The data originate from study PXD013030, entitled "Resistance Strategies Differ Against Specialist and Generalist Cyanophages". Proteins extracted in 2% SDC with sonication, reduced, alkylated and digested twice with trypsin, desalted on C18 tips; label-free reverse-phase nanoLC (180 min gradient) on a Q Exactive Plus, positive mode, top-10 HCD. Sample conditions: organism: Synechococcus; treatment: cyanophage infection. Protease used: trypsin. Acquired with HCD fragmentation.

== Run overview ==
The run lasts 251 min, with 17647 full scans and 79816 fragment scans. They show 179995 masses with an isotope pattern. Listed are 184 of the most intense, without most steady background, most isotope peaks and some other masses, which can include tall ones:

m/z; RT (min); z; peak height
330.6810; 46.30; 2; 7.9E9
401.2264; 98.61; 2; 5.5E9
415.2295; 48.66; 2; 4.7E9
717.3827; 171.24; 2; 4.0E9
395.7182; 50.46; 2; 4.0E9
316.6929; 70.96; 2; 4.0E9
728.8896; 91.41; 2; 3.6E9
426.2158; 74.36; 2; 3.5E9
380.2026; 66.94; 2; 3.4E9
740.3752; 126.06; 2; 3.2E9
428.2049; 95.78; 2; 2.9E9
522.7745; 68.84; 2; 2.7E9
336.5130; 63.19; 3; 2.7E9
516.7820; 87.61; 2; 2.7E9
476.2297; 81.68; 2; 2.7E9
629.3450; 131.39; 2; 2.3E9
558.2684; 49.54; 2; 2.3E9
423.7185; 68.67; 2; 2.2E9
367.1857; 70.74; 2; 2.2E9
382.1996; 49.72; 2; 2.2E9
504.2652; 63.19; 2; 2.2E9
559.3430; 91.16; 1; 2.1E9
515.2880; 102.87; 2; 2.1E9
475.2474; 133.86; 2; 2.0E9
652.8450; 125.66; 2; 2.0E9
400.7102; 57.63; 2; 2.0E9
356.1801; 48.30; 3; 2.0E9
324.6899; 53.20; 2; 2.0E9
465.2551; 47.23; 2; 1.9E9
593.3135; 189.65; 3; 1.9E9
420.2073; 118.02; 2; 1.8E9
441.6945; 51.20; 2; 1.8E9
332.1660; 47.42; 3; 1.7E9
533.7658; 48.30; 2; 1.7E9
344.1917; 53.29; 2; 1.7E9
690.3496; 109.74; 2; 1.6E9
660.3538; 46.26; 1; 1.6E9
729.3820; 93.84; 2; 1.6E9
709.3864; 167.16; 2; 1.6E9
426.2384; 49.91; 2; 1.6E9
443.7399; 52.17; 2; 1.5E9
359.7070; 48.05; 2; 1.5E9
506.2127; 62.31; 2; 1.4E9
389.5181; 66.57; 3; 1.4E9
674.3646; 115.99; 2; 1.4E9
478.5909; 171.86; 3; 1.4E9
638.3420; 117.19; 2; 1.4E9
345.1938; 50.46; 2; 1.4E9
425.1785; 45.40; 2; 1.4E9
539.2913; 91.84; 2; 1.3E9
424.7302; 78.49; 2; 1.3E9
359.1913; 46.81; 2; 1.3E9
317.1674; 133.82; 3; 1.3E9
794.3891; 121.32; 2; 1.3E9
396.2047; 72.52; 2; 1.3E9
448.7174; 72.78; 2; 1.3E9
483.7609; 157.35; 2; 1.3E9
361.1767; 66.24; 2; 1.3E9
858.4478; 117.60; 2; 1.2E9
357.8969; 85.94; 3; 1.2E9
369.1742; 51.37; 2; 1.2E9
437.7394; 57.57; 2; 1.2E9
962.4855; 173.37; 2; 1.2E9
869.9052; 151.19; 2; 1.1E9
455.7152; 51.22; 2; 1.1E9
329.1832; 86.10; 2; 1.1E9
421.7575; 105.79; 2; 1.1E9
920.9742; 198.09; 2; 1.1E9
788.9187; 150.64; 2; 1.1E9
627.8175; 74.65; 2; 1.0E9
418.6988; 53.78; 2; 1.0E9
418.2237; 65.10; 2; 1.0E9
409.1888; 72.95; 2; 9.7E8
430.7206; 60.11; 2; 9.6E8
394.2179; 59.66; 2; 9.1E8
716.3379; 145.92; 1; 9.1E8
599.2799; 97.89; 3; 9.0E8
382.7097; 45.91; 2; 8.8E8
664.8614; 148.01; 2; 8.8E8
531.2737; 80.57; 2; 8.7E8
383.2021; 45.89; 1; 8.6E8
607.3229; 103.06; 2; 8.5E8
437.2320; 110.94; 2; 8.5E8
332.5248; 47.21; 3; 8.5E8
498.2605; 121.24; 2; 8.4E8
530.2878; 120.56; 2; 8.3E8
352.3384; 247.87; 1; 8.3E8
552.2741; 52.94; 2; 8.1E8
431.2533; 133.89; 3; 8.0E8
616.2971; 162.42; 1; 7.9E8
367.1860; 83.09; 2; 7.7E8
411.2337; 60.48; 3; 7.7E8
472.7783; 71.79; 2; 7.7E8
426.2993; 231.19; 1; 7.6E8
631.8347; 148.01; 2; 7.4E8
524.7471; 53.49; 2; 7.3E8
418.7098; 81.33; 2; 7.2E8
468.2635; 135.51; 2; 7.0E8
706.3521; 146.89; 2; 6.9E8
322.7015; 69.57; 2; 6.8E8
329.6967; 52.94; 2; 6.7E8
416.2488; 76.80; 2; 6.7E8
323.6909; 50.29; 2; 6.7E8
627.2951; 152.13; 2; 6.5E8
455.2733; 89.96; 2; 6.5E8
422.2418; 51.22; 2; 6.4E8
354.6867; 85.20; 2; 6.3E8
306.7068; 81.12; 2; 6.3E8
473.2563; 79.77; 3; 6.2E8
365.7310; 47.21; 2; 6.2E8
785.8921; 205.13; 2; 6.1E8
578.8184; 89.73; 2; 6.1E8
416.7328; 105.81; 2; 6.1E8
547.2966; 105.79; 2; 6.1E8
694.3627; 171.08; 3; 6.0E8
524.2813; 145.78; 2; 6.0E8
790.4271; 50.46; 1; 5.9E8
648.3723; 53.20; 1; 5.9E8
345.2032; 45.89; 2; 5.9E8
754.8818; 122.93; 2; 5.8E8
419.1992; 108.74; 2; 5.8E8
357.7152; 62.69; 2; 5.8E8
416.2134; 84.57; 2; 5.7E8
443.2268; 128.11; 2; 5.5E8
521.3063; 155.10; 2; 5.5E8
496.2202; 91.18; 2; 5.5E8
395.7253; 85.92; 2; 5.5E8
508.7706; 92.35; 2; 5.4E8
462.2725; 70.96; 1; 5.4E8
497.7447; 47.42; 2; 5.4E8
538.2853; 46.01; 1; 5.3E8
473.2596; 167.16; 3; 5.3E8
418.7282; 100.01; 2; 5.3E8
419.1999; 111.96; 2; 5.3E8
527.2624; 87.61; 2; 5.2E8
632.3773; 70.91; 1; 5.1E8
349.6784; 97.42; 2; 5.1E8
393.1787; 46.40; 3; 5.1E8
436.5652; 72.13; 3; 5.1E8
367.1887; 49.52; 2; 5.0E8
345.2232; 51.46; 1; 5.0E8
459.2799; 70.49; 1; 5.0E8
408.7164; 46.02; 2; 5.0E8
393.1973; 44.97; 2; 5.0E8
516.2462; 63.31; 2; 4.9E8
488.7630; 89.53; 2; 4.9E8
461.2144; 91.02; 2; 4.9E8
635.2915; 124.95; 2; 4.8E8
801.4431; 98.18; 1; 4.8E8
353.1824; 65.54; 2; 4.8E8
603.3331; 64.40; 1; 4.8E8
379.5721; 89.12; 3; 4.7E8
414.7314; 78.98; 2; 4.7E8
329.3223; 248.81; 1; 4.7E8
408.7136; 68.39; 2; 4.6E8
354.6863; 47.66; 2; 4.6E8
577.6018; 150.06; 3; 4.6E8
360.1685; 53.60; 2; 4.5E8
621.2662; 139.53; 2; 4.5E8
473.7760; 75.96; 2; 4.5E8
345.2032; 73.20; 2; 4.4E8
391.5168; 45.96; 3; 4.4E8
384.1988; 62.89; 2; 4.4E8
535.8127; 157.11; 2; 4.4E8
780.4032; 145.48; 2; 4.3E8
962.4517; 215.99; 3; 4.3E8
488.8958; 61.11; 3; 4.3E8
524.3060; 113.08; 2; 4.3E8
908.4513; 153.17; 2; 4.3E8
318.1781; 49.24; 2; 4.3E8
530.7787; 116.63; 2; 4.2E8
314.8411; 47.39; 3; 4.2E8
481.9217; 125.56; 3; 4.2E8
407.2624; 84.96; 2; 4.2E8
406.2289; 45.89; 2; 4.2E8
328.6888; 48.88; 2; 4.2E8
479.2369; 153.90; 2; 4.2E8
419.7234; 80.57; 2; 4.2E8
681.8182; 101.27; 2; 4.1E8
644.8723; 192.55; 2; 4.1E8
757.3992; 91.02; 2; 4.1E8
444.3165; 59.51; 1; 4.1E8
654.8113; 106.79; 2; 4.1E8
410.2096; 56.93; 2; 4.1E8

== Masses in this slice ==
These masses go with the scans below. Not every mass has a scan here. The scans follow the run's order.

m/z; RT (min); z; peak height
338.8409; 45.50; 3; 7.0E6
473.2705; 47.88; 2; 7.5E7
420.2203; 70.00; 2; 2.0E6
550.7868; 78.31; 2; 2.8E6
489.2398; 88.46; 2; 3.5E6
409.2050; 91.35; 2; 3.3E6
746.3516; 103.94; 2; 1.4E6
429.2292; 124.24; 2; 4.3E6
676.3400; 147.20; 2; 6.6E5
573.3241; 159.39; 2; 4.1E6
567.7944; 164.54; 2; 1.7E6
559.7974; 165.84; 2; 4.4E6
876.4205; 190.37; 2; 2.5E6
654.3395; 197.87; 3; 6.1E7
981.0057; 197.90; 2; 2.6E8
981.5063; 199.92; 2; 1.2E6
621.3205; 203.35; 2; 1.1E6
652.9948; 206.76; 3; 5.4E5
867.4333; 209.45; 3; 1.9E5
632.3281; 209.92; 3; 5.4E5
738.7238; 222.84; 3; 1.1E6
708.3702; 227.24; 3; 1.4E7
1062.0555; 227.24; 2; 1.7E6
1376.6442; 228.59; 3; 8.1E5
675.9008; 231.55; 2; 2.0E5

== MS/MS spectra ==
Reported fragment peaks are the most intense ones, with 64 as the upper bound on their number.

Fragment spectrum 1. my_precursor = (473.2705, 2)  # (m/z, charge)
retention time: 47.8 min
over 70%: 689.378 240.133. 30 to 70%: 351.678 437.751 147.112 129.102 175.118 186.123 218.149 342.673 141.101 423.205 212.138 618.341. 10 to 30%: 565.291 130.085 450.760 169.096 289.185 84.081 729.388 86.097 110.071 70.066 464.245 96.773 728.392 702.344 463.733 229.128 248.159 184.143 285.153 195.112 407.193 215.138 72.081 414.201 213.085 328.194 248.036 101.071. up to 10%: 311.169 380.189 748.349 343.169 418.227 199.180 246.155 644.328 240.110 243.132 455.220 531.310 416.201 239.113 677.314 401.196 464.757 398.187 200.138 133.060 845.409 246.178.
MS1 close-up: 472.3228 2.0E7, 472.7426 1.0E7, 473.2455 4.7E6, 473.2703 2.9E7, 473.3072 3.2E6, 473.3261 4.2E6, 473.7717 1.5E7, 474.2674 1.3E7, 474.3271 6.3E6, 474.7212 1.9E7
Fragment matches: 84.081 (imm(K-17)) | 86.097 (imm(L/I)) | 129.102 (y1-18) | 130.085 (y1-17) | 147.112 (y1) | 200.138 (y2-18) | 218.149 (y2) | 240.133 (b2-17) | 289.185 (y3) | 311.169 (b3-17) | 328.194 (b3) | 401.196 (y4-17) | 418.227 (y4) | 437.751 (y8^2) | 464.757 (prec-17^2) | 531.310 (y5) | 618.341 (y6) | 689.378 (y7) | 728.392 (b7)
Shortlist:
1) AK[Carbamidomethyl]ASLEAAK: uncertain, 60%
2) [Carbamidomethyl]-AKASLEAAK: outside chance, 15%
Localization is not certain.

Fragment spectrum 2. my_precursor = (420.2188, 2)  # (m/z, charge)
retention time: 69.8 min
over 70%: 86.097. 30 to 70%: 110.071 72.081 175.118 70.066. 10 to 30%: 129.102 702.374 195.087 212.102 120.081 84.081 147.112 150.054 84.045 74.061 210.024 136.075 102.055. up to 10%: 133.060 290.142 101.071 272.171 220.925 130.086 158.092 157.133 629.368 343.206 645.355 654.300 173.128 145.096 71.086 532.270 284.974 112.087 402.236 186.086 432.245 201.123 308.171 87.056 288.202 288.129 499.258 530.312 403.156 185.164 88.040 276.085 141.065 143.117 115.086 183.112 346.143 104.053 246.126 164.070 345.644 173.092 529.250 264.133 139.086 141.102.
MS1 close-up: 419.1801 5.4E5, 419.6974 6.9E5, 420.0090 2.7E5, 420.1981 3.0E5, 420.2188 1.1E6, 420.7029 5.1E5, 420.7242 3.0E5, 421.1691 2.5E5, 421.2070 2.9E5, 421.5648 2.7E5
Fragment matches: 84.045 (imm(E-18)) | 86.097 (imm(L/I)) | 88.040 (imm(D)) | 102.055 (imm(E)) | 110.071 (imm(H)) | 112.087 (imm(R-17)) | 158.092 (y1-17) | 175.118 (y1) | 195.087 (b2) | 290.142 (y2) | 308.171 (b3) | 532.270 (y4) | 645.355 (y5) | 702.374 (y6)
Shortlist:
1) HGLLEDR: favoured, 65%
2) HGLIEDR: outside chance, 25%
Mass alone cannot separate the I and L versions.

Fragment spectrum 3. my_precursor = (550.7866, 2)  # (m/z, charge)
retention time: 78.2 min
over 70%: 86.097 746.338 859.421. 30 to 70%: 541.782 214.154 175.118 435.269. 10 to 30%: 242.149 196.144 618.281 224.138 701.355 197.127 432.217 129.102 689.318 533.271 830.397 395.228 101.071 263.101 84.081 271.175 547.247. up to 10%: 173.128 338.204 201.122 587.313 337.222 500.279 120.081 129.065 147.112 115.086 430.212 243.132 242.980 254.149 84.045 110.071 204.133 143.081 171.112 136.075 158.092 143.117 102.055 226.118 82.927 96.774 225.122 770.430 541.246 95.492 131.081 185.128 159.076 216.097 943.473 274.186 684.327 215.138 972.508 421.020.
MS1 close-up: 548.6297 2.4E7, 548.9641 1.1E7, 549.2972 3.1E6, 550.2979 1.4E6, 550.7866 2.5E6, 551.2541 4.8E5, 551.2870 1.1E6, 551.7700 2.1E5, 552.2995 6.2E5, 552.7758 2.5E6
Fragment matches: 84.045 (imm(E-18)) | 86.097 (imm(L/I)) | 101.071 (a1) | 102.055 (imm(E)) | 115.086 (internal-AA-28) | 129.065 (internal-GA) | 143.081 (internal-AA) | 143.117 (internal-IG-28) | 158.092 (y1-17) | 171.112 (internal-IG) | 175.118 (y1) | 214.154 (a2) | 224.138 (b2-18) | 225.122 (b2-17) | 242.149 (b2) | 337.222 (b3-18) | 338.204 (b3-17) | 395.228 (b4-17) | 430.212 (y8^2) | 432.217 (y3) | 541.782 (prec-18^2) | 547.247 (y4) | 618.281 (y5) | 689.318 (y6) | 746.338 (y7) | 859.421 (y8) | 972.508 (y9)
Shortlist:
1) QIIGAADQER: secure, 99%

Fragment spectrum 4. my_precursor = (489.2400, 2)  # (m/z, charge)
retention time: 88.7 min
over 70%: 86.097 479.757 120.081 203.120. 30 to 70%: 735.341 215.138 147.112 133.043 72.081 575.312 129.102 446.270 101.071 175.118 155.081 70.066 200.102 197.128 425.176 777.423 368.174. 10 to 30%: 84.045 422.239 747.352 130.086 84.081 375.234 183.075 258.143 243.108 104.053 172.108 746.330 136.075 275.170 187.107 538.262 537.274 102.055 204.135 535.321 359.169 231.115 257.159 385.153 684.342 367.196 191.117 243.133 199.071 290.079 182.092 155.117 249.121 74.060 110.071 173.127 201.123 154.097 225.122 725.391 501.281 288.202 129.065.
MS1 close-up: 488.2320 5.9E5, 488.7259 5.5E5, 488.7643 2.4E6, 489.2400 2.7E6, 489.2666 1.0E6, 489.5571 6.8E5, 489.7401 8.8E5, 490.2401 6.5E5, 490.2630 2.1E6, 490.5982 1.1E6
Fragment matches: 84.045 (imm(E-18)) | 86.097 (imm(L/I)) | 102.055 (a1) | 133.043 (imm(C(cam))) | 175.118 (y1) | 215.138 (a2) | 225.122 (b2-18) | 243.133 (b2) | 288.202 (y2) | 359.169 (y6-18^2) | 368.174 (y6^2) | 375.234 (y3) | 385.153 (b3-18) | 446.270 (y4) | 575.312 (y5) | 735.341 (y6)
Shortlist:
1) EIC[Carbamidomethyl]EASLR: secure, 98%

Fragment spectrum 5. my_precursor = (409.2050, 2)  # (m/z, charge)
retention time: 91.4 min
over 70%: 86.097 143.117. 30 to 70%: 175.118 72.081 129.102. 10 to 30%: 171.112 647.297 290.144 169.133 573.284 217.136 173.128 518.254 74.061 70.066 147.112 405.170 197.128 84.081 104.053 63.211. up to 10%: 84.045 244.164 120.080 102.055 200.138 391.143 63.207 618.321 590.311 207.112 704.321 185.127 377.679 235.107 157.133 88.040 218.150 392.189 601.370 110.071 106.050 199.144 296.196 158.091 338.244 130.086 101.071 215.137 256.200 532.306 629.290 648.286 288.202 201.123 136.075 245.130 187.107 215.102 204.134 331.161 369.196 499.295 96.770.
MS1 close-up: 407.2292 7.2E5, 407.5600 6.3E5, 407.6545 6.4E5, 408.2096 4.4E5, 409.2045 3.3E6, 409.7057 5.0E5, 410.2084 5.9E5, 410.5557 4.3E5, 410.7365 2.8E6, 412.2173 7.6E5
Fragment matches: 84.045 (imm(E-18)) | 86.097 (imm(L/I)) | 88.040 (imm(D)) | 102.055 (imm(E)) | 143.117 (a2) | 158.091 (y1-17) | 171.112 (b2) | 175.118 (y1) | 290.144 (y2) | 405.170 (y3) | 518.254 (y4) | 629.290 (y5-18) | 647.297 (y5)
Shortlist:
1) GLELDDR: secure, 99%

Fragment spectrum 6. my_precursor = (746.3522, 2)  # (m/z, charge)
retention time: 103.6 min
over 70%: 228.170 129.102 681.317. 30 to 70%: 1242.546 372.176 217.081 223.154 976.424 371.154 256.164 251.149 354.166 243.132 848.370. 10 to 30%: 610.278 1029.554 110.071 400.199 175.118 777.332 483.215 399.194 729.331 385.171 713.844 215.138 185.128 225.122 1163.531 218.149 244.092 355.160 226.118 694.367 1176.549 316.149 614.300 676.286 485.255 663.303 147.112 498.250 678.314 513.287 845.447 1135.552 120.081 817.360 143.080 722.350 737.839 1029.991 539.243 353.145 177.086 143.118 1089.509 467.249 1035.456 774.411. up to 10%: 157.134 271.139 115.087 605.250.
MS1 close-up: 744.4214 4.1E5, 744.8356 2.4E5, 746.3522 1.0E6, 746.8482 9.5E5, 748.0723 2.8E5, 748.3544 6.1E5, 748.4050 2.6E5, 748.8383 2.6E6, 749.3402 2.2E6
Fragment matches: 175.118 (y1) | 217.081 (b2) | 316.149 (b3) | 385.171 (b4-18) | 498.250 (b5-18) | 605.250 (y5) | 676.286 (y6) | 737.839 (prec-17^2) | 777.332 (y7) | 848.370 (y8) | 976.424 (y9) | 1089.509 (y10) | 1176.549 (y11)
Shortlist:
1) SEVSIQATAADEDR: secure, 99%

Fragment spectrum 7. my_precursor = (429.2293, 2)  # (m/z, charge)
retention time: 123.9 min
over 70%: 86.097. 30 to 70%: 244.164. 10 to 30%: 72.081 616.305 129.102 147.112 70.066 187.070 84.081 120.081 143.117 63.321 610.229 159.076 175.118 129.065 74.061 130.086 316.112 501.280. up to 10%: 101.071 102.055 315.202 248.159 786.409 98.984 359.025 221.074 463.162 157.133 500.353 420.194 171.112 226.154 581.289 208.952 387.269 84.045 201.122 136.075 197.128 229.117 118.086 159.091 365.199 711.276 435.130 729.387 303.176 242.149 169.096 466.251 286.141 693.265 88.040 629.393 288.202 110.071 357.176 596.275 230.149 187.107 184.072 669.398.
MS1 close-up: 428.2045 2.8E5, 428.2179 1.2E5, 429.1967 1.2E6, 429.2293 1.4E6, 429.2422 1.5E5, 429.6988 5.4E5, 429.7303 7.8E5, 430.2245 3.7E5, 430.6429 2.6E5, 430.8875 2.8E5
Fragment matches: 70.066 (imm(P)) | 84.081 (imm(K-17)) | 86.097 (imm(L/I)) | 88.040 (imm(D)) | 101.071 (a2) | 129.065 (b2) | 129.102 (y1-18) | 130.086 (y1-17) | 143.117 (internal-GI-28) | 147.112 (y1) | 159.091 (imm(W)) | 169.096 (internal-AP) | 171.112 (internal-GI) | 201.122 (internal-ID-28) | 226.154 (y2-18) | 229.117 (internal-ID) | 242.149 (b3) | 244.164 (y2) | 286.141 (internal-GID) | 315.202 (y3) | 357.176 (b4) | 365.199 (y6^2) | 501.280 (y4) | 596.275 (b6-18) | 616.305 (y5) | 729.387 (y6) | 786.409 (y7)
Shortlist:
1) AGIDWAPK: secure, 99%

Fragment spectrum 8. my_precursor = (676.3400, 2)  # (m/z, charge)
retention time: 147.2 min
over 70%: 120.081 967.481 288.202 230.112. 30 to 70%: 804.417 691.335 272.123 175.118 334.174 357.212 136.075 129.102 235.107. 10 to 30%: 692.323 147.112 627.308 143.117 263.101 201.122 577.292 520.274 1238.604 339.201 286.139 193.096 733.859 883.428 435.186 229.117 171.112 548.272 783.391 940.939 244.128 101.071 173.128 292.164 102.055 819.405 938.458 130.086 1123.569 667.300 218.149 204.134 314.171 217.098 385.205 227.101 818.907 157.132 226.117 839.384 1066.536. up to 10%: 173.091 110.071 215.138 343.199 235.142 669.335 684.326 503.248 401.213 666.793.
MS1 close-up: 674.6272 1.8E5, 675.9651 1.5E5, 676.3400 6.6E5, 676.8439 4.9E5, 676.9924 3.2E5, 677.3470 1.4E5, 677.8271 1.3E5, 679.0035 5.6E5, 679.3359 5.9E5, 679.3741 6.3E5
Fragment matches: 136.075 (imm(Y)) | 175.118 (y1) | 201.122 (a2) | 229.117 (b2) | 272.123 (internal-N[Deamidated]GV) | 286.139 (b3) | 288.202 (y2) | 357.212 (a4) | 385.205 (b4) | 435.186 (internal-N[Deamidated]GVY) | 520.274 (a5) | 548.272 (b5) | 577.292 (y5) | 691.335 (y6) | 804.417 (y7) | 967.481 (y8) | 1123.569 (y10) | 1238.604 (y11)
Shortlist:
1) LN[Deamidated]GVYLNSSDLR: probable, 90%

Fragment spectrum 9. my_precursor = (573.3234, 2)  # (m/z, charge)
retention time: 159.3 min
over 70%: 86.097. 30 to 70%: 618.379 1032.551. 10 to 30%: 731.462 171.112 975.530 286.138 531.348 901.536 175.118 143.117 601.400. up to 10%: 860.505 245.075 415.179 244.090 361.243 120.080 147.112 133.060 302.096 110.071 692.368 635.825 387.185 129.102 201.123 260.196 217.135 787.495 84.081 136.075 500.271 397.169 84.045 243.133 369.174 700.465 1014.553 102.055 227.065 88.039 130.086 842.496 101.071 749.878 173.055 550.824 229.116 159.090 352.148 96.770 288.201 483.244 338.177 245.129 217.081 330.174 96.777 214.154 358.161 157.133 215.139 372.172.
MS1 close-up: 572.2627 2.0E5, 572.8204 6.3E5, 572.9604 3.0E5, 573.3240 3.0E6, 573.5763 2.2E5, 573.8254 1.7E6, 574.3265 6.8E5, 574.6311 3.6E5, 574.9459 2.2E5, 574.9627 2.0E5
Fragment matches: 84.081 (imm(K-17)) | 86.097 (imm(L/I)) | 88.039 (imm(D)) | 129.102 (y1-18) | 130.086 (y1-17) | 143.117 (a2) | 147.112 (y1) | 171.112 (b2) | 173.055 (internal-GD) | 217.135 (internal-MI-28) | 245.129 (internal-MI) | 260.196 (y2) | 286.138 (b3) | 500.271 (b9^2) | 842.496 (y7-18) | 860.505 (y7) | 975.530 (y8) | 1014.553 (y9-18) | 1032.551 (y9)
Shortlist:
1) LGDRVDVMIK: outside chance, 30%

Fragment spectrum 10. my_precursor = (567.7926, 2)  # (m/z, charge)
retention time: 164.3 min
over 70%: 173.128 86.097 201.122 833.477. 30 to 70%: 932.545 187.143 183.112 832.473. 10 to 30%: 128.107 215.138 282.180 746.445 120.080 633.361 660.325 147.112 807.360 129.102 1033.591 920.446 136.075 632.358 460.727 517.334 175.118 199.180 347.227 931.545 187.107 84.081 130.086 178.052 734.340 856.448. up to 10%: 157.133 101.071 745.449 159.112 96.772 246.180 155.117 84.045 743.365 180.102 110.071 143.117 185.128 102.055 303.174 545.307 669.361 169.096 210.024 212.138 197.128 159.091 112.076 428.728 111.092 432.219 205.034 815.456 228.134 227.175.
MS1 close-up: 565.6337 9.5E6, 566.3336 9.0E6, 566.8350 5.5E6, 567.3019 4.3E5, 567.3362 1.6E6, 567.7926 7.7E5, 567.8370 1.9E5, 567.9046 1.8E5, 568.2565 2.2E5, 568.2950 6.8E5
Fragment matches: 84.045 (imm(E-18)) | 86.097 (imm(L/I)) | 101.071 (imm(Q)) | 102.055 (imm(E)) | 175.118 (y1) | 187.143 (a2) | 197.128 (b2-18) | 215.138 (b2) | 303.174 (y2) | 428.728 (y7-64^2) | 432.219 (y3) | 460.727 (y7^2) | 545.307 (y4) | 660.325 (y5) | 743.365 (y6-64) | 807.360 (y6) | 856.448 (y7-64) | 920.446 (y7)
Shortlist:
1) TLLM[Oxidation]DLEQR: secure, 99%

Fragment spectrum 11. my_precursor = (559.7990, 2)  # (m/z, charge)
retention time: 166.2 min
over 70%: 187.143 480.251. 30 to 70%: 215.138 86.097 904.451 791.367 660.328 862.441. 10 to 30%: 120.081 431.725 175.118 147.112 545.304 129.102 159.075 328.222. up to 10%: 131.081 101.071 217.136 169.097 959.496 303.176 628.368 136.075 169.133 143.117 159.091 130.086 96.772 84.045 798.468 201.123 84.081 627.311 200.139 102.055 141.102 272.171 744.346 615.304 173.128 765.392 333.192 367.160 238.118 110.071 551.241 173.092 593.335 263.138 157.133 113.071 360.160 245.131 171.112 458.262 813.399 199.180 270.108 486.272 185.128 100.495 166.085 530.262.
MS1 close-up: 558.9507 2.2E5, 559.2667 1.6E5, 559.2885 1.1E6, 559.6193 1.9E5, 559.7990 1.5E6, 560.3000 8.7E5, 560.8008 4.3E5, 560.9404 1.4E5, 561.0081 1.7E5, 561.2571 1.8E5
Against scan 10, this peptide measures about 15.99 Da lighter. Shared peaks include that scan's b2, y1, y2, y4 and y5. Shifted by that mass: scan 10's y6 to 791.367, y7 to 904.451.
Fragment matches: 84.045 (imm(E-18)) | 86.097 (imm(L/I)) | 101.071 (imm(Q)) | 102.055 (imm(E)) | 175.118 (y1) | 187.143 (a2) | 215.138 (b2) | 217.136 (internal-LM-28) | 245.131 (internal-LM) | 303.176 (y2) | 328.222 (b3) | 360.160 (internal-LMD) | 545.304 (y4) | 660.328 (y5) | 791.367 (y6) | 904.451 (y7)
Shortlist:
1) TLLMDLEQR: secure, 99%

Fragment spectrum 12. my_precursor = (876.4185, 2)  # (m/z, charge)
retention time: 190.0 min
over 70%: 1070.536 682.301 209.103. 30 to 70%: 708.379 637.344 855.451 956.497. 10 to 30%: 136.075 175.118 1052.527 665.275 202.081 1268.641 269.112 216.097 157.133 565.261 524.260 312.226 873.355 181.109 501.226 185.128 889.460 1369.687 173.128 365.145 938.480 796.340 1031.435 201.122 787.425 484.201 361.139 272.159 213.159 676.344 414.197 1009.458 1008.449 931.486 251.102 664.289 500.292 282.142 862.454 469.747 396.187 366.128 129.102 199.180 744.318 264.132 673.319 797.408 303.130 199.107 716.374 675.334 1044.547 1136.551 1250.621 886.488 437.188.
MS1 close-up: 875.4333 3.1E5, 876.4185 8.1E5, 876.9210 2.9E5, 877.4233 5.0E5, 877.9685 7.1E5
Fragment matches: 136.075 (imm(Y)) | 157.133 (internal-LA-28) | 181.109 (a2) | 185.128 (internal-LA) | 199.107 (internal-PT) | 202.081 (internal-NS) | 209.103 (b2) | 216.097 (internal-TN) | 251.102 (y2-18) | 269.112 (y2) | 303.130 (internal-TNS) | 365.145 (y3-18) | 366.128 (y3-17) | 414.197 (internal-TNPT) | 469.747 (b9-18^2) | 484.201 (y4) | 501.226 (internal-PTTNS) | 524.260 (b5) | 637.344 (b6) | 664.289 (y6-18) | 665.275 (y6-17) | 676.344 (b13-18^2) | 682.301 (y6) | 708.379 (b7) | 796.340 (y7) | 855.451 (b8) | 938.480 (b9-18) | 956.497 (b9) | 1052.527 (b10-18) | 1070.536 (b10) | 1250.621 (b12-18) | 1268.641 (b12) | 1369.687 (b13)
Shortlist:
1) HAPAFLAFTNPTTNSY: secure, 99%

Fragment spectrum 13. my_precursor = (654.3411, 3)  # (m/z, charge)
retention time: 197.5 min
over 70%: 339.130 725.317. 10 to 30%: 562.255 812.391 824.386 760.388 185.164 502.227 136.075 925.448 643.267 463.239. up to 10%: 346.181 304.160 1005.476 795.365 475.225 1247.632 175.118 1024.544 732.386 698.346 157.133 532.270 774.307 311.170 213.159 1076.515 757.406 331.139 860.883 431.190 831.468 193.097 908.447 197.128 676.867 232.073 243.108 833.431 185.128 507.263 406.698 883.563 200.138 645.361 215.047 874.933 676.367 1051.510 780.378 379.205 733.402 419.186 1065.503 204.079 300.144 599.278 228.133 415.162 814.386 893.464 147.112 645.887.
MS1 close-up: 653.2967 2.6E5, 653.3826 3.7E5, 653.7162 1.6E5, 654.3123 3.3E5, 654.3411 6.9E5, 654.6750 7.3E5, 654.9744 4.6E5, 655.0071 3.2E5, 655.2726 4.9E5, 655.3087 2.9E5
Fragment matches: 136.075 (imm(Y)) | 175.118 (y1) | 185.164 (a2) | 213.159 (b2) | 311.170 (internal-PVN) | 346.181 (y3) | 431.190 (internal-PGFE) | 475.225 (y4) | 502.227 (internal-PGFEA) | 562.255 (y5) | 599.278 (internal-PGFEAP) | 725.317 (y6) | 824.386 (y7) | 874.933 (y16^2) | 1024.544 (b10) | 1051.510 (y9) | 1247.632 (y11)
Shortlist:
1) LVPGFEAPVNLVYSEGNR: secure, 99%

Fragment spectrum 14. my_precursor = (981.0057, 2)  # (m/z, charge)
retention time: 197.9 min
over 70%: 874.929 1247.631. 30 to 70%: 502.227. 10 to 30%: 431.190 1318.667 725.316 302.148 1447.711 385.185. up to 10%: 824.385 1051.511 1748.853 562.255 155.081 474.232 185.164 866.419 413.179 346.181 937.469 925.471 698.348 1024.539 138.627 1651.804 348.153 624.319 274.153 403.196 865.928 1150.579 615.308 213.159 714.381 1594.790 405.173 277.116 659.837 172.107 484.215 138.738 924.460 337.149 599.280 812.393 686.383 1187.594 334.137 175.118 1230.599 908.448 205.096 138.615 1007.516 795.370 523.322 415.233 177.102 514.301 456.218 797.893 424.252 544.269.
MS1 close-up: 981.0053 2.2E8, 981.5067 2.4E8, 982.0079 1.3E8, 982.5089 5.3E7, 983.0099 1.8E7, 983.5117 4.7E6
The same neutral mass as scan 13, at another charge and at about the same time. The peaks in common include that scan's y1, y3, y5, y6, y7, y9, y11 and y16^2.
Fragment matches: 155.081 (internal-PG) | 175.118 (y1) | 177.102 (internal-GF-28) | 185.164 (a2) | 205.096 (internal-GF) | 213.159 (b2) | 277.116 (internal-FE) | 302.148 (internal-PGF) | 334.137 (internal-GFE) | 346.181 (y3) | 348.153 (internal-FEA) | 405.173 (internal-GFEA) | 424.252 (internal-PVNL) | 431.190 (internal-PGFE) | 502.227 (internal-PGFEA) | 514.301 (b5) | 523.322 (internal-PVNLV) | 562.255 (y5) | 599.280 (internal-PGFEAP) | 615.308 (y11-18^2) | 624.319 (y11^2) | 659.837 (y12^2) | 686.383 (a7) | 714.381 (b7) | 725.316 (y6) | 797.893 (y14^2) | 824.385 (y7) | 865.928 (y16-18^2) | 866.419 (y16-17^2) | 874.929 (y16^2) | 924.460 (y17^2) | 937.469 (y8) | 1007.516 (b10-17) | 1024.539 (b10) | 1051.511 (y9) | 1150.579 (y10) | 1230.599 (y11-17) | 1247.631 (y11) | 1318.667 (y12) | 1447.711 (y13) | 1594.790 (y14) | 1651.804 (y15) | 1748.853 (y16)
Shortlist:
1) LVPGFEAPVNLVYSEGNR: secure, 99%

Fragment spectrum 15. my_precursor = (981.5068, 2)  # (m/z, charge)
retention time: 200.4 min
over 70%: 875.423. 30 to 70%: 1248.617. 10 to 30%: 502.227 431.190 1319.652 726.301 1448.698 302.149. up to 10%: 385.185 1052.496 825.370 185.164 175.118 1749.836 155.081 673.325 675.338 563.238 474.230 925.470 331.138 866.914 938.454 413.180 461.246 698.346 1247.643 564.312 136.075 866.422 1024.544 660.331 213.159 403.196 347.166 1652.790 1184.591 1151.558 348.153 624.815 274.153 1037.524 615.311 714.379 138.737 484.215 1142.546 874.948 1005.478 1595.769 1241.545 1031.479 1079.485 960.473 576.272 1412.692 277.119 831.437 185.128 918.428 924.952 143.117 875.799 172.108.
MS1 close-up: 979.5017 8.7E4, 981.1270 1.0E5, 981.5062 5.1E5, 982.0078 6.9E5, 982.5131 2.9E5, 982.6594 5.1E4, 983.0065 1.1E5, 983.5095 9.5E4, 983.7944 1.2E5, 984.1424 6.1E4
Compared with scan 13, this peptide measures about 1.00 Da heavier. The peaks in common include scan 13's b2, b10 and y1. Moved by the same mass, divided by the ion's charge: scan 13's y6 to 726.301, y7 to 825.370, y9 to 1052.496, y11 to 1248.617, y16^2 to 875.423.
Fragment matches: 136.075 (imm(Y)) | 155.081 (internal-PG) | 175.118 (y1) | 185.164 (a2) | 213.159 (b2) | 277.119 (internal-FE) | 302.149 (internal-PGF) | 347.166 (y3) | 348.153 (internal-FEA) | 431.190 (internal-PGFE) | 502.227 (internal-PGFEA) | 563.238 (y5) | 624.815 (y11^2) | 660.331 (y12^2) | 714.379 (b7) | 726.301 (y6) | 825.370 (y7) | 866.422 (y16-18^2) | 866.914 (y16-17^2) | 875.423 (y16^2) | 924.952 (y17^2) | 938.454 (y8) | 1024.544 (b10) | 1052.496 (y9) | 1151.558 (y10) | 1248.617 (y11) | 1319.652 (y12) | 1448.698 (y13) | 1595.769 (y14) | 1652.790 (y15) | 1749.836 (y16)
Shortlist:
1) LVPGFEAPVNLVYSEGN[Deamidated]R: probable, 95%

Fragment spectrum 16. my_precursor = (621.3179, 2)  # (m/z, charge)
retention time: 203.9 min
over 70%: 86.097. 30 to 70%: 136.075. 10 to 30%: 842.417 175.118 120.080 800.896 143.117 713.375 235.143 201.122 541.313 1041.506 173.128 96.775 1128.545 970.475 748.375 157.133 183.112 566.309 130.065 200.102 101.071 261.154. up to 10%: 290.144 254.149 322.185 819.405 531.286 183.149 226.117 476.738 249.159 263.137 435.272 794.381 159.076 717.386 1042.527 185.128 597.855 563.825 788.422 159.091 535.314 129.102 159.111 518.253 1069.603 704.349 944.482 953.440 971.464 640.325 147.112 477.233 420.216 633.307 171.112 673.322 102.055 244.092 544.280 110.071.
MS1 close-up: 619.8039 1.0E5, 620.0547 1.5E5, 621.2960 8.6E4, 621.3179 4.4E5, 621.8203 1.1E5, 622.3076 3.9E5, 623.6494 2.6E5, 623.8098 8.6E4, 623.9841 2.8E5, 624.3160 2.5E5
Fragment matches: 86.097 (imm(L/I)) | 101.071 (imm(Q)) | 102.055 (imm(E)) | 120.080 (imm(F)) | 159.076 (internal-SA) | 173.128 (a2) | 175.118 (y1) | 183.112 (b2-18) | 200.102 (internal-AQ) | 201.122 (b2) | 254.149 (b3-18) | 322.185 (y2) | 435.272 (y3) | 476.738 (y7-18^2) | 477.233 (y7-17^2) | 566.309 (y4) | 713.375 (y5) | 842.417 (y6) | 970.475 (y7) | 1041.506 (y8) | 1128.545 (y9)
Shortlist:
1) LSAQEFMIFR: secure, 99%

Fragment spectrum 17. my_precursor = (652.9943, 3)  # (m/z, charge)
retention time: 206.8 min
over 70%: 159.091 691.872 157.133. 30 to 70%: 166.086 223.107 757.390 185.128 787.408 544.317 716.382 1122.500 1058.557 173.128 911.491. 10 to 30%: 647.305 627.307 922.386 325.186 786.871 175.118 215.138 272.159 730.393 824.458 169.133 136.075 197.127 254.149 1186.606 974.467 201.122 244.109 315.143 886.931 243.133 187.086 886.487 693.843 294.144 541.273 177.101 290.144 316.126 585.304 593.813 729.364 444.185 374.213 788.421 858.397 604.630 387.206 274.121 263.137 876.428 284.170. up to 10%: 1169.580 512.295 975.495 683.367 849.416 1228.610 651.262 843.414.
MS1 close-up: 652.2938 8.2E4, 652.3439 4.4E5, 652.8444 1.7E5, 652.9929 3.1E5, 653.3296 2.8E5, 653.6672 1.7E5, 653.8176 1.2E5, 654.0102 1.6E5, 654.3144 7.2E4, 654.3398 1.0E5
Fragment matches: 159.091 (imm(W)) | 284.170 (y2) | 315.143 (b3) | 325.186 (internal-PVQ) | 444.185 (b4) | 541.273 (y4) | 585.304 (y10-17^2) | 593.813 (y10^2) | 691.872 (y12^2) | 757.390 (y13^2) | 824.458 (y7) | 911.491 (y8) | 1058.557 (y9) | 1169.580 (y10-17) | 1186.606 (y10)
Shortlist:
1) AGWEMPVQFSGLIQEHK: secure, 99%

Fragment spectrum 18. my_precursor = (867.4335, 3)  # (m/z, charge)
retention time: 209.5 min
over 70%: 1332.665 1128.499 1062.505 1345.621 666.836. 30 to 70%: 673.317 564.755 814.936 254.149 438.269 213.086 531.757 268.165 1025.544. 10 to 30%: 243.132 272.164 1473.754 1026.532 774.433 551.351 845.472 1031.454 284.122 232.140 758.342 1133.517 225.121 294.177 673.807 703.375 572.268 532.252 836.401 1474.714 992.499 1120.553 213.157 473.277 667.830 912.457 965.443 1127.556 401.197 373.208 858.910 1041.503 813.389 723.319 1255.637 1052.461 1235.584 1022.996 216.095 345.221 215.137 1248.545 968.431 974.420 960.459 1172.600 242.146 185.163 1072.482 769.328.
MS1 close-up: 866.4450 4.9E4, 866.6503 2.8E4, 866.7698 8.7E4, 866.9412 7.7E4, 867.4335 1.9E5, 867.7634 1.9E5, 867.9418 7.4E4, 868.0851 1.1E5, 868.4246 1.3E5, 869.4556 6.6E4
Fragment matches: 242.146 (internal-AIG) | 268.165 (b3) | 284.122 (internal-PDA) | 294.177 (y2) | 438.269 (b5) | 531.757 (y9^2) | 551.351 (b6) | 673.317 (y12^2) | 723.319 (y6) | 758.342 (y14-18^2) | 836.401 (y7) | 965.443 (y8) | 1062.505 (y9) | 1345.621 (y12)
Shortlist:
1) GLPVAIGGPFASSTPDAPELDQADFK: probable, 90%

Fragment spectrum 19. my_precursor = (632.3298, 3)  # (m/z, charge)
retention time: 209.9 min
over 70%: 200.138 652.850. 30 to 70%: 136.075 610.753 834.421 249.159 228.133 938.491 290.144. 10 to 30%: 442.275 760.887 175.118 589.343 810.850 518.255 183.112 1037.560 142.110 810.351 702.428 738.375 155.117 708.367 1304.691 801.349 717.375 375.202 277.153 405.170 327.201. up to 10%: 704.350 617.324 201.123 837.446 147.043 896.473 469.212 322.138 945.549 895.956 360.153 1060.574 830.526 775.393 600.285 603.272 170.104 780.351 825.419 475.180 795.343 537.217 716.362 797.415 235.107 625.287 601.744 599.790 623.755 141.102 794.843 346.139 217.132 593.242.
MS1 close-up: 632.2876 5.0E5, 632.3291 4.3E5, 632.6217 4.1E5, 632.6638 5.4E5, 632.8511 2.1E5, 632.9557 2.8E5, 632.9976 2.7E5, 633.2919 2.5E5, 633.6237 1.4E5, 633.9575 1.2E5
Fragment matches: 175.118 (y1) | 200.138 (a2) | 228.133 (b2) | 235.107 (internal-FS) | 360.153 (internal-PFD) | 375.202 (b3) | 442.275 (y4) | 475.180 (internal-PFDD) | 589.343 (y5) | 603.272 (internal-PFDDK) | 652.850 (y11^2) | 702.428 (y6) | 708.367 (y12-18^2) | 716.362 (internal-PFDDKL) | 717.375 (y12^2) | 760.887 (y13^2) | 830.526 (y7) | 834.421 (y14^2) | 945.549 (y8) | 1060.574 (y9) | 1304.691 (y11)
Shortlist:
1) NLFSEPFDDKLFPVAR: secure, 99%

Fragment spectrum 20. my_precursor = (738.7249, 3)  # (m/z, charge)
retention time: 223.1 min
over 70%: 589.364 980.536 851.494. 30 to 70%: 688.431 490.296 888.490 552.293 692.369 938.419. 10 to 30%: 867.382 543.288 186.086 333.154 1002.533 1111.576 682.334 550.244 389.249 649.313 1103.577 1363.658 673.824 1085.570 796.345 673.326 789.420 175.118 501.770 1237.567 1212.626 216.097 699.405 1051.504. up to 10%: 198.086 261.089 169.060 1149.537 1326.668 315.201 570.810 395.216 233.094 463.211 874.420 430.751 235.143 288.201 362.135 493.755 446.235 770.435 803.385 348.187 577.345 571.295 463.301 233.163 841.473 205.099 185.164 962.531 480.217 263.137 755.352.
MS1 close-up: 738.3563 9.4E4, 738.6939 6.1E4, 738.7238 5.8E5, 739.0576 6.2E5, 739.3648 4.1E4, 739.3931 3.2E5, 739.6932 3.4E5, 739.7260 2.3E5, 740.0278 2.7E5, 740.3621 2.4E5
Fragment matches: 175.118 (y1) | 185.164 (a2) | 198.086 (internal-NT-18) | 205.099 (internal-TM-28) | 216.097 (internal-NT) | 233.094 (internal-TM) | 235.143 (internal-YV-28) | 261.089 (internal-ME) | 263.137 (internal-YV) | 288.201 (y2) | 362.135 (internal-TME) | 389.249 (y3) | 395.216 (b7^2) | 463.301 (b4) | 480.217 (internal-LHND) | 490.296 (y4) | 501.770 (b9^2) | 543.288 (b10-18^2) | 552.293 (b10^2) | 577.345 (b5) | 589.364 (y5) | 673.326 (b12-18^2) | 673.824 (b12-17^2) | 682.334 (b12^2) | 688.431 (y6) | 692.369 (b6) | 755.352 (b13-17^2) | 789.420 (b7) | 851.494 (y7) | 888.490 (b8) | 962.531 (y8-18) | 980.536 (y8) | 1002.533 (b9) | 1085.570 (b10-18) | 1103.577 (b10) | 1111.576 (y9) | 1212.626 (y10) | 1326.668 (y11) | 1363.658 (b12)
Shortlist:
1) VLLHNDPVNTMEYVVTTLR: secure, 99%

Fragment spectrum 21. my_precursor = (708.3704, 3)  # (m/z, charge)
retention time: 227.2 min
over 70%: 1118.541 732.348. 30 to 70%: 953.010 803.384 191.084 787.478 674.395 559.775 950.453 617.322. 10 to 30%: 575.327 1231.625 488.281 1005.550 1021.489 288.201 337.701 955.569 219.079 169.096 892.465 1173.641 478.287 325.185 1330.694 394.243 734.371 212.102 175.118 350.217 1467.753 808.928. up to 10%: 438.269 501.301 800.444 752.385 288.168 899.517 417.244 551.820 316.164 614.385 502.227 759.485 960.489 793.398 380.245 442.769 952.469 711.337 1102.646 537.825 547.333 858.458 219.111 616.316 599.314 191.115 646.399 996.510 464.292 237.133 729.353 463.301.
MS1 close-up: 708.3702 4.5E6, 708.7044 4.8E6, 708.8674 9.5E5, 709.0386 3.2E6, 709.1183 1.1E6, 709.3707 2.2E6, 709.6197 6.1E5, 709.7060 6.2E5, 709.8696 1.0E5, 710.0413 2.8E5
Fragment matches: 169.096 (internal-PA) | 175.118 (y1) | 191.084 (a2) | 212.102 (internal-PN) | 219.079 (b2) | 219.111 (internal-AF) | 237.133 (internal-HV) | 288.201 (y2) | 316.164 (internal-PAF) | 325.185 (internal-PNL) | 350.217 (internal-LHV) | 417.244 (y3) | 438.269 (internal-PNLL) | 463.301 (internal-LLHV) | 488.281 (y4) | 502.227 (internal-PAFAD) | 559.775 (y10^2) | 575.327 (internal-PNLLH) | 599.314 (y5-18) | 616.316 (y11^2) | 617.322 (y5) | 674.395 (internal-PNLLHV) | 732.348 (y6) | 793.398 (b7) | 803.384 (y7) | 892.465 (b8) | 950.453 (y8) | 953.010 (y17^2) | 1005.550 (b9) | 1021.489 (y9) | 1118.541 (y10) | 1173.641 (b11) | 1231.625 (y11) | 1330.694 (y12) | 1467.753 (y13)
Shortlist:
1) SMPNLLHVLPAFADEAELR: secure, 99%

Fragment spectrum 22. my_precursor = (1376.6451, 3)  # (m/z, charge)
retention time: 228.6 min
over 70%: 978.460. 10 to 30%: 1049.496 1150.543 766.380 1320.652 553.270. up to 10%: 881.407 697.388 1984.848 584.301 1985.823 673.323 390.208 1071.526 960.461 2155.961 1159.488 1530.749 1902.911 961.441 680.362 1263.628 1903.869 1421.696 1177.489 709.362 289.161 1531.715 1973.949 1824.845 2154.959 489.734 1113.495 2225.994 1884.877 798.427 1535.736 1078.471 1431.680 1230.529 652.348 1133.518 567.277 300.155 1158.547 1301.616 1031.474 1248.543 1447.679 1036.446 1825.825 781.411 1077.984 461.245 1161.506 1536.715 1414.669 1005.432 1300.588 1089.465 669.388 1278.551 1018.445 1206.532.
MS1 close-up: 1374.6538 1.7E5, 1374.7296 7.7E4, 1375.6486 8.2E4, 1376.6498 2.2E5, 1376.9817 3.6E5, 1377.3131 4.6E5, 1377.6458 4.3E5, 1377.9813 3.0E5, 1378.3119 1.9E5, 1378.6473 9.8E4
Fragment matches: 289.161 (y2) | 300.155 (b3) | 390.208 (y3) | 489.734 (y9^2) | 553.270 (y4) | 567.277 (b6-17) | 584.301 (b6) | 669.388 (a7) | 680.362 (b7-17) | 697.388 (b7) | 709.362 (y6) | 766.380 (y7) | 781.411 (b8-17) | 798.427 (b8) | 881.407 (y8) | 961.441 (y9-17) | 978.460 (y9) | 1049.496 (y10) | 1077.984 (y20^2) | 1113.495 (y21^2) | 1133.518 (y11-17) | 1150.543 (y11) | 1263.628 (y12) | 1300.588 (b13-17) | 1320.652 (y13) | 1421.696 (y14) | 1535.736 (y15) | 1884.877 (b19-17) | 1984.848 (y18) | 2154.959 (y20) | 2155.961 (y20 13C) | 2225.994 (y21)
Shortlist:
1) LDAVNAITSNASC[Carbamidomethyl]IVSDAVAGIC[Carbamidomethyl]C[Carbamidomethyl]ENTGLTAPN[Deamidated]GGVYTNR selected as M+1: probable, 90%

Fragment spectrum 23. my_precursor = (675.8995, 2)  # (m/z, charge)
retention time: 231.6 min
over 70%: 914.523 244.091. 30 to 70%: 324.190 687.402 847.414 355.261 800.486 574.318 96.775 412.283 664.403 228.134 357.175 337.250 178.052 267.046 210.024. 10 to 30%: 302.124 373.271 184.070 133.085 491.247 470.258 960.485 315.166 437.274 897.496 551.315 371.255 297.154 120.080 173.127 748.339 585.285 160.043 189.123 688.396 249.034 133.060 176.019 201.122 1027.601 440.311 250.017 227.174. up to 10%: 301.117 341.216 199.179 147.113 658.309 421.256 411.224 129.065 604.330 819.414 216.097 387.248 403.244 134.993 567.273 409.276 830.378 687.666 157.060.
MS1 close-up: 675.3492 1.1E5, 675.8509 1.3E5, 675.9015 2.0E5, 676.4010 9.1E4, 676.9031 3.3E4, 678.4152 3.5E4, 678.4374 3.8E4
Fragment matches: 147.113 (y1) | 324.190 (b3) | 341.216 (internal-LLN) | 357.175 (internal-LEN) | 409.276 (a4) | 437.274 (b4) | 470.258 (internal-NLLE) | 551.315 (b5) | 574.318 (y5) | 664.403 (b6) | 687.402 (y6) | 800.486 (y7) | 897.496 (y8-17) | 914.523 (y8) | 1027.601 (y9)
Shortlist:
1) [Gln->pyro-Glu]-QVLLNLLENALK: secure, 99%

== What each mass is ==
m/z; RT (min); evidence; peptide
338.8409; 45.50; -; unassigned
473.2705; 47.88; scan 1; AK[Carbamidomethyl]ASLEAAK (uncertain)
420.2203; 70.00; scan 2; HGLLEDR (I or L uncertain)
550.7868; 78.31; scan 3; QIIGAADQER
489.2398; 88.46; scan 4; EIC[Carbamidomethyl]EASLR
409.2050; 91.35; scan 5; GLELDDR
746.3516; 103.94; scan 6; SEVSIQATAADEDR
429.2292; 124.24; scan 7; AGIDWAPK
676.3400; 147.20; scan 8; LN[Deamidated]GVYLNSSDLR
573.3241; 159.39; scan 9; LGDRVDVMIK (only a guess)
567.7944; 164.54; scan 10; TLLM[Oxidation]DLEQR
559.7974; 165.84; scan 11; TLLMDLEQR
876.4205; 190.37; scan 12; HAPAFLAFTNPTTNSY
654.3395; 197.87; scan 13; LVPGFEAPVNLVYSEGNR
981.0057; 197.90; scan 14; LVPGFEAPVNLVYSEGNR
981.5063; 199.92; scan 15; LVPGFEAPVNLVYSEGN[Deamidated]R
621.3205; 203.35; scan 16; LSAQEFMIFR
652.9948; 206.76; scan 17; AGWEMPVQFSGLIQEHK
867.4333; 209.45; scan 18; GLPVAIGGPFASSTPDAPELDQADFK
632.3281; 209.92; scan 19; NLFSEPFDDKLFPVAR
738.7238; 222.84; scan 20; VLLHNDPVNTMEYVVTTLR
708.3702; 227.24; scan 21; SMPNLLHVLPAFADEAELR
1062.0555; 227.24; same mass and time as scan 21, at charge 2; SMPNLLHVLPAFADEAELR
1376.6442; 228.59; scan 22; LDAVNAITSNASC[Carbamidomethyl]IVSDAVAGIC[Carbamidomethyl]C[Carbamidomethyl]ENTGLTAPN[Deamidated]GGVYTNR selected as M+1
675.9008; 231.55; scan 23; [Gln->pyro-Glu]-QVLLNLLENALK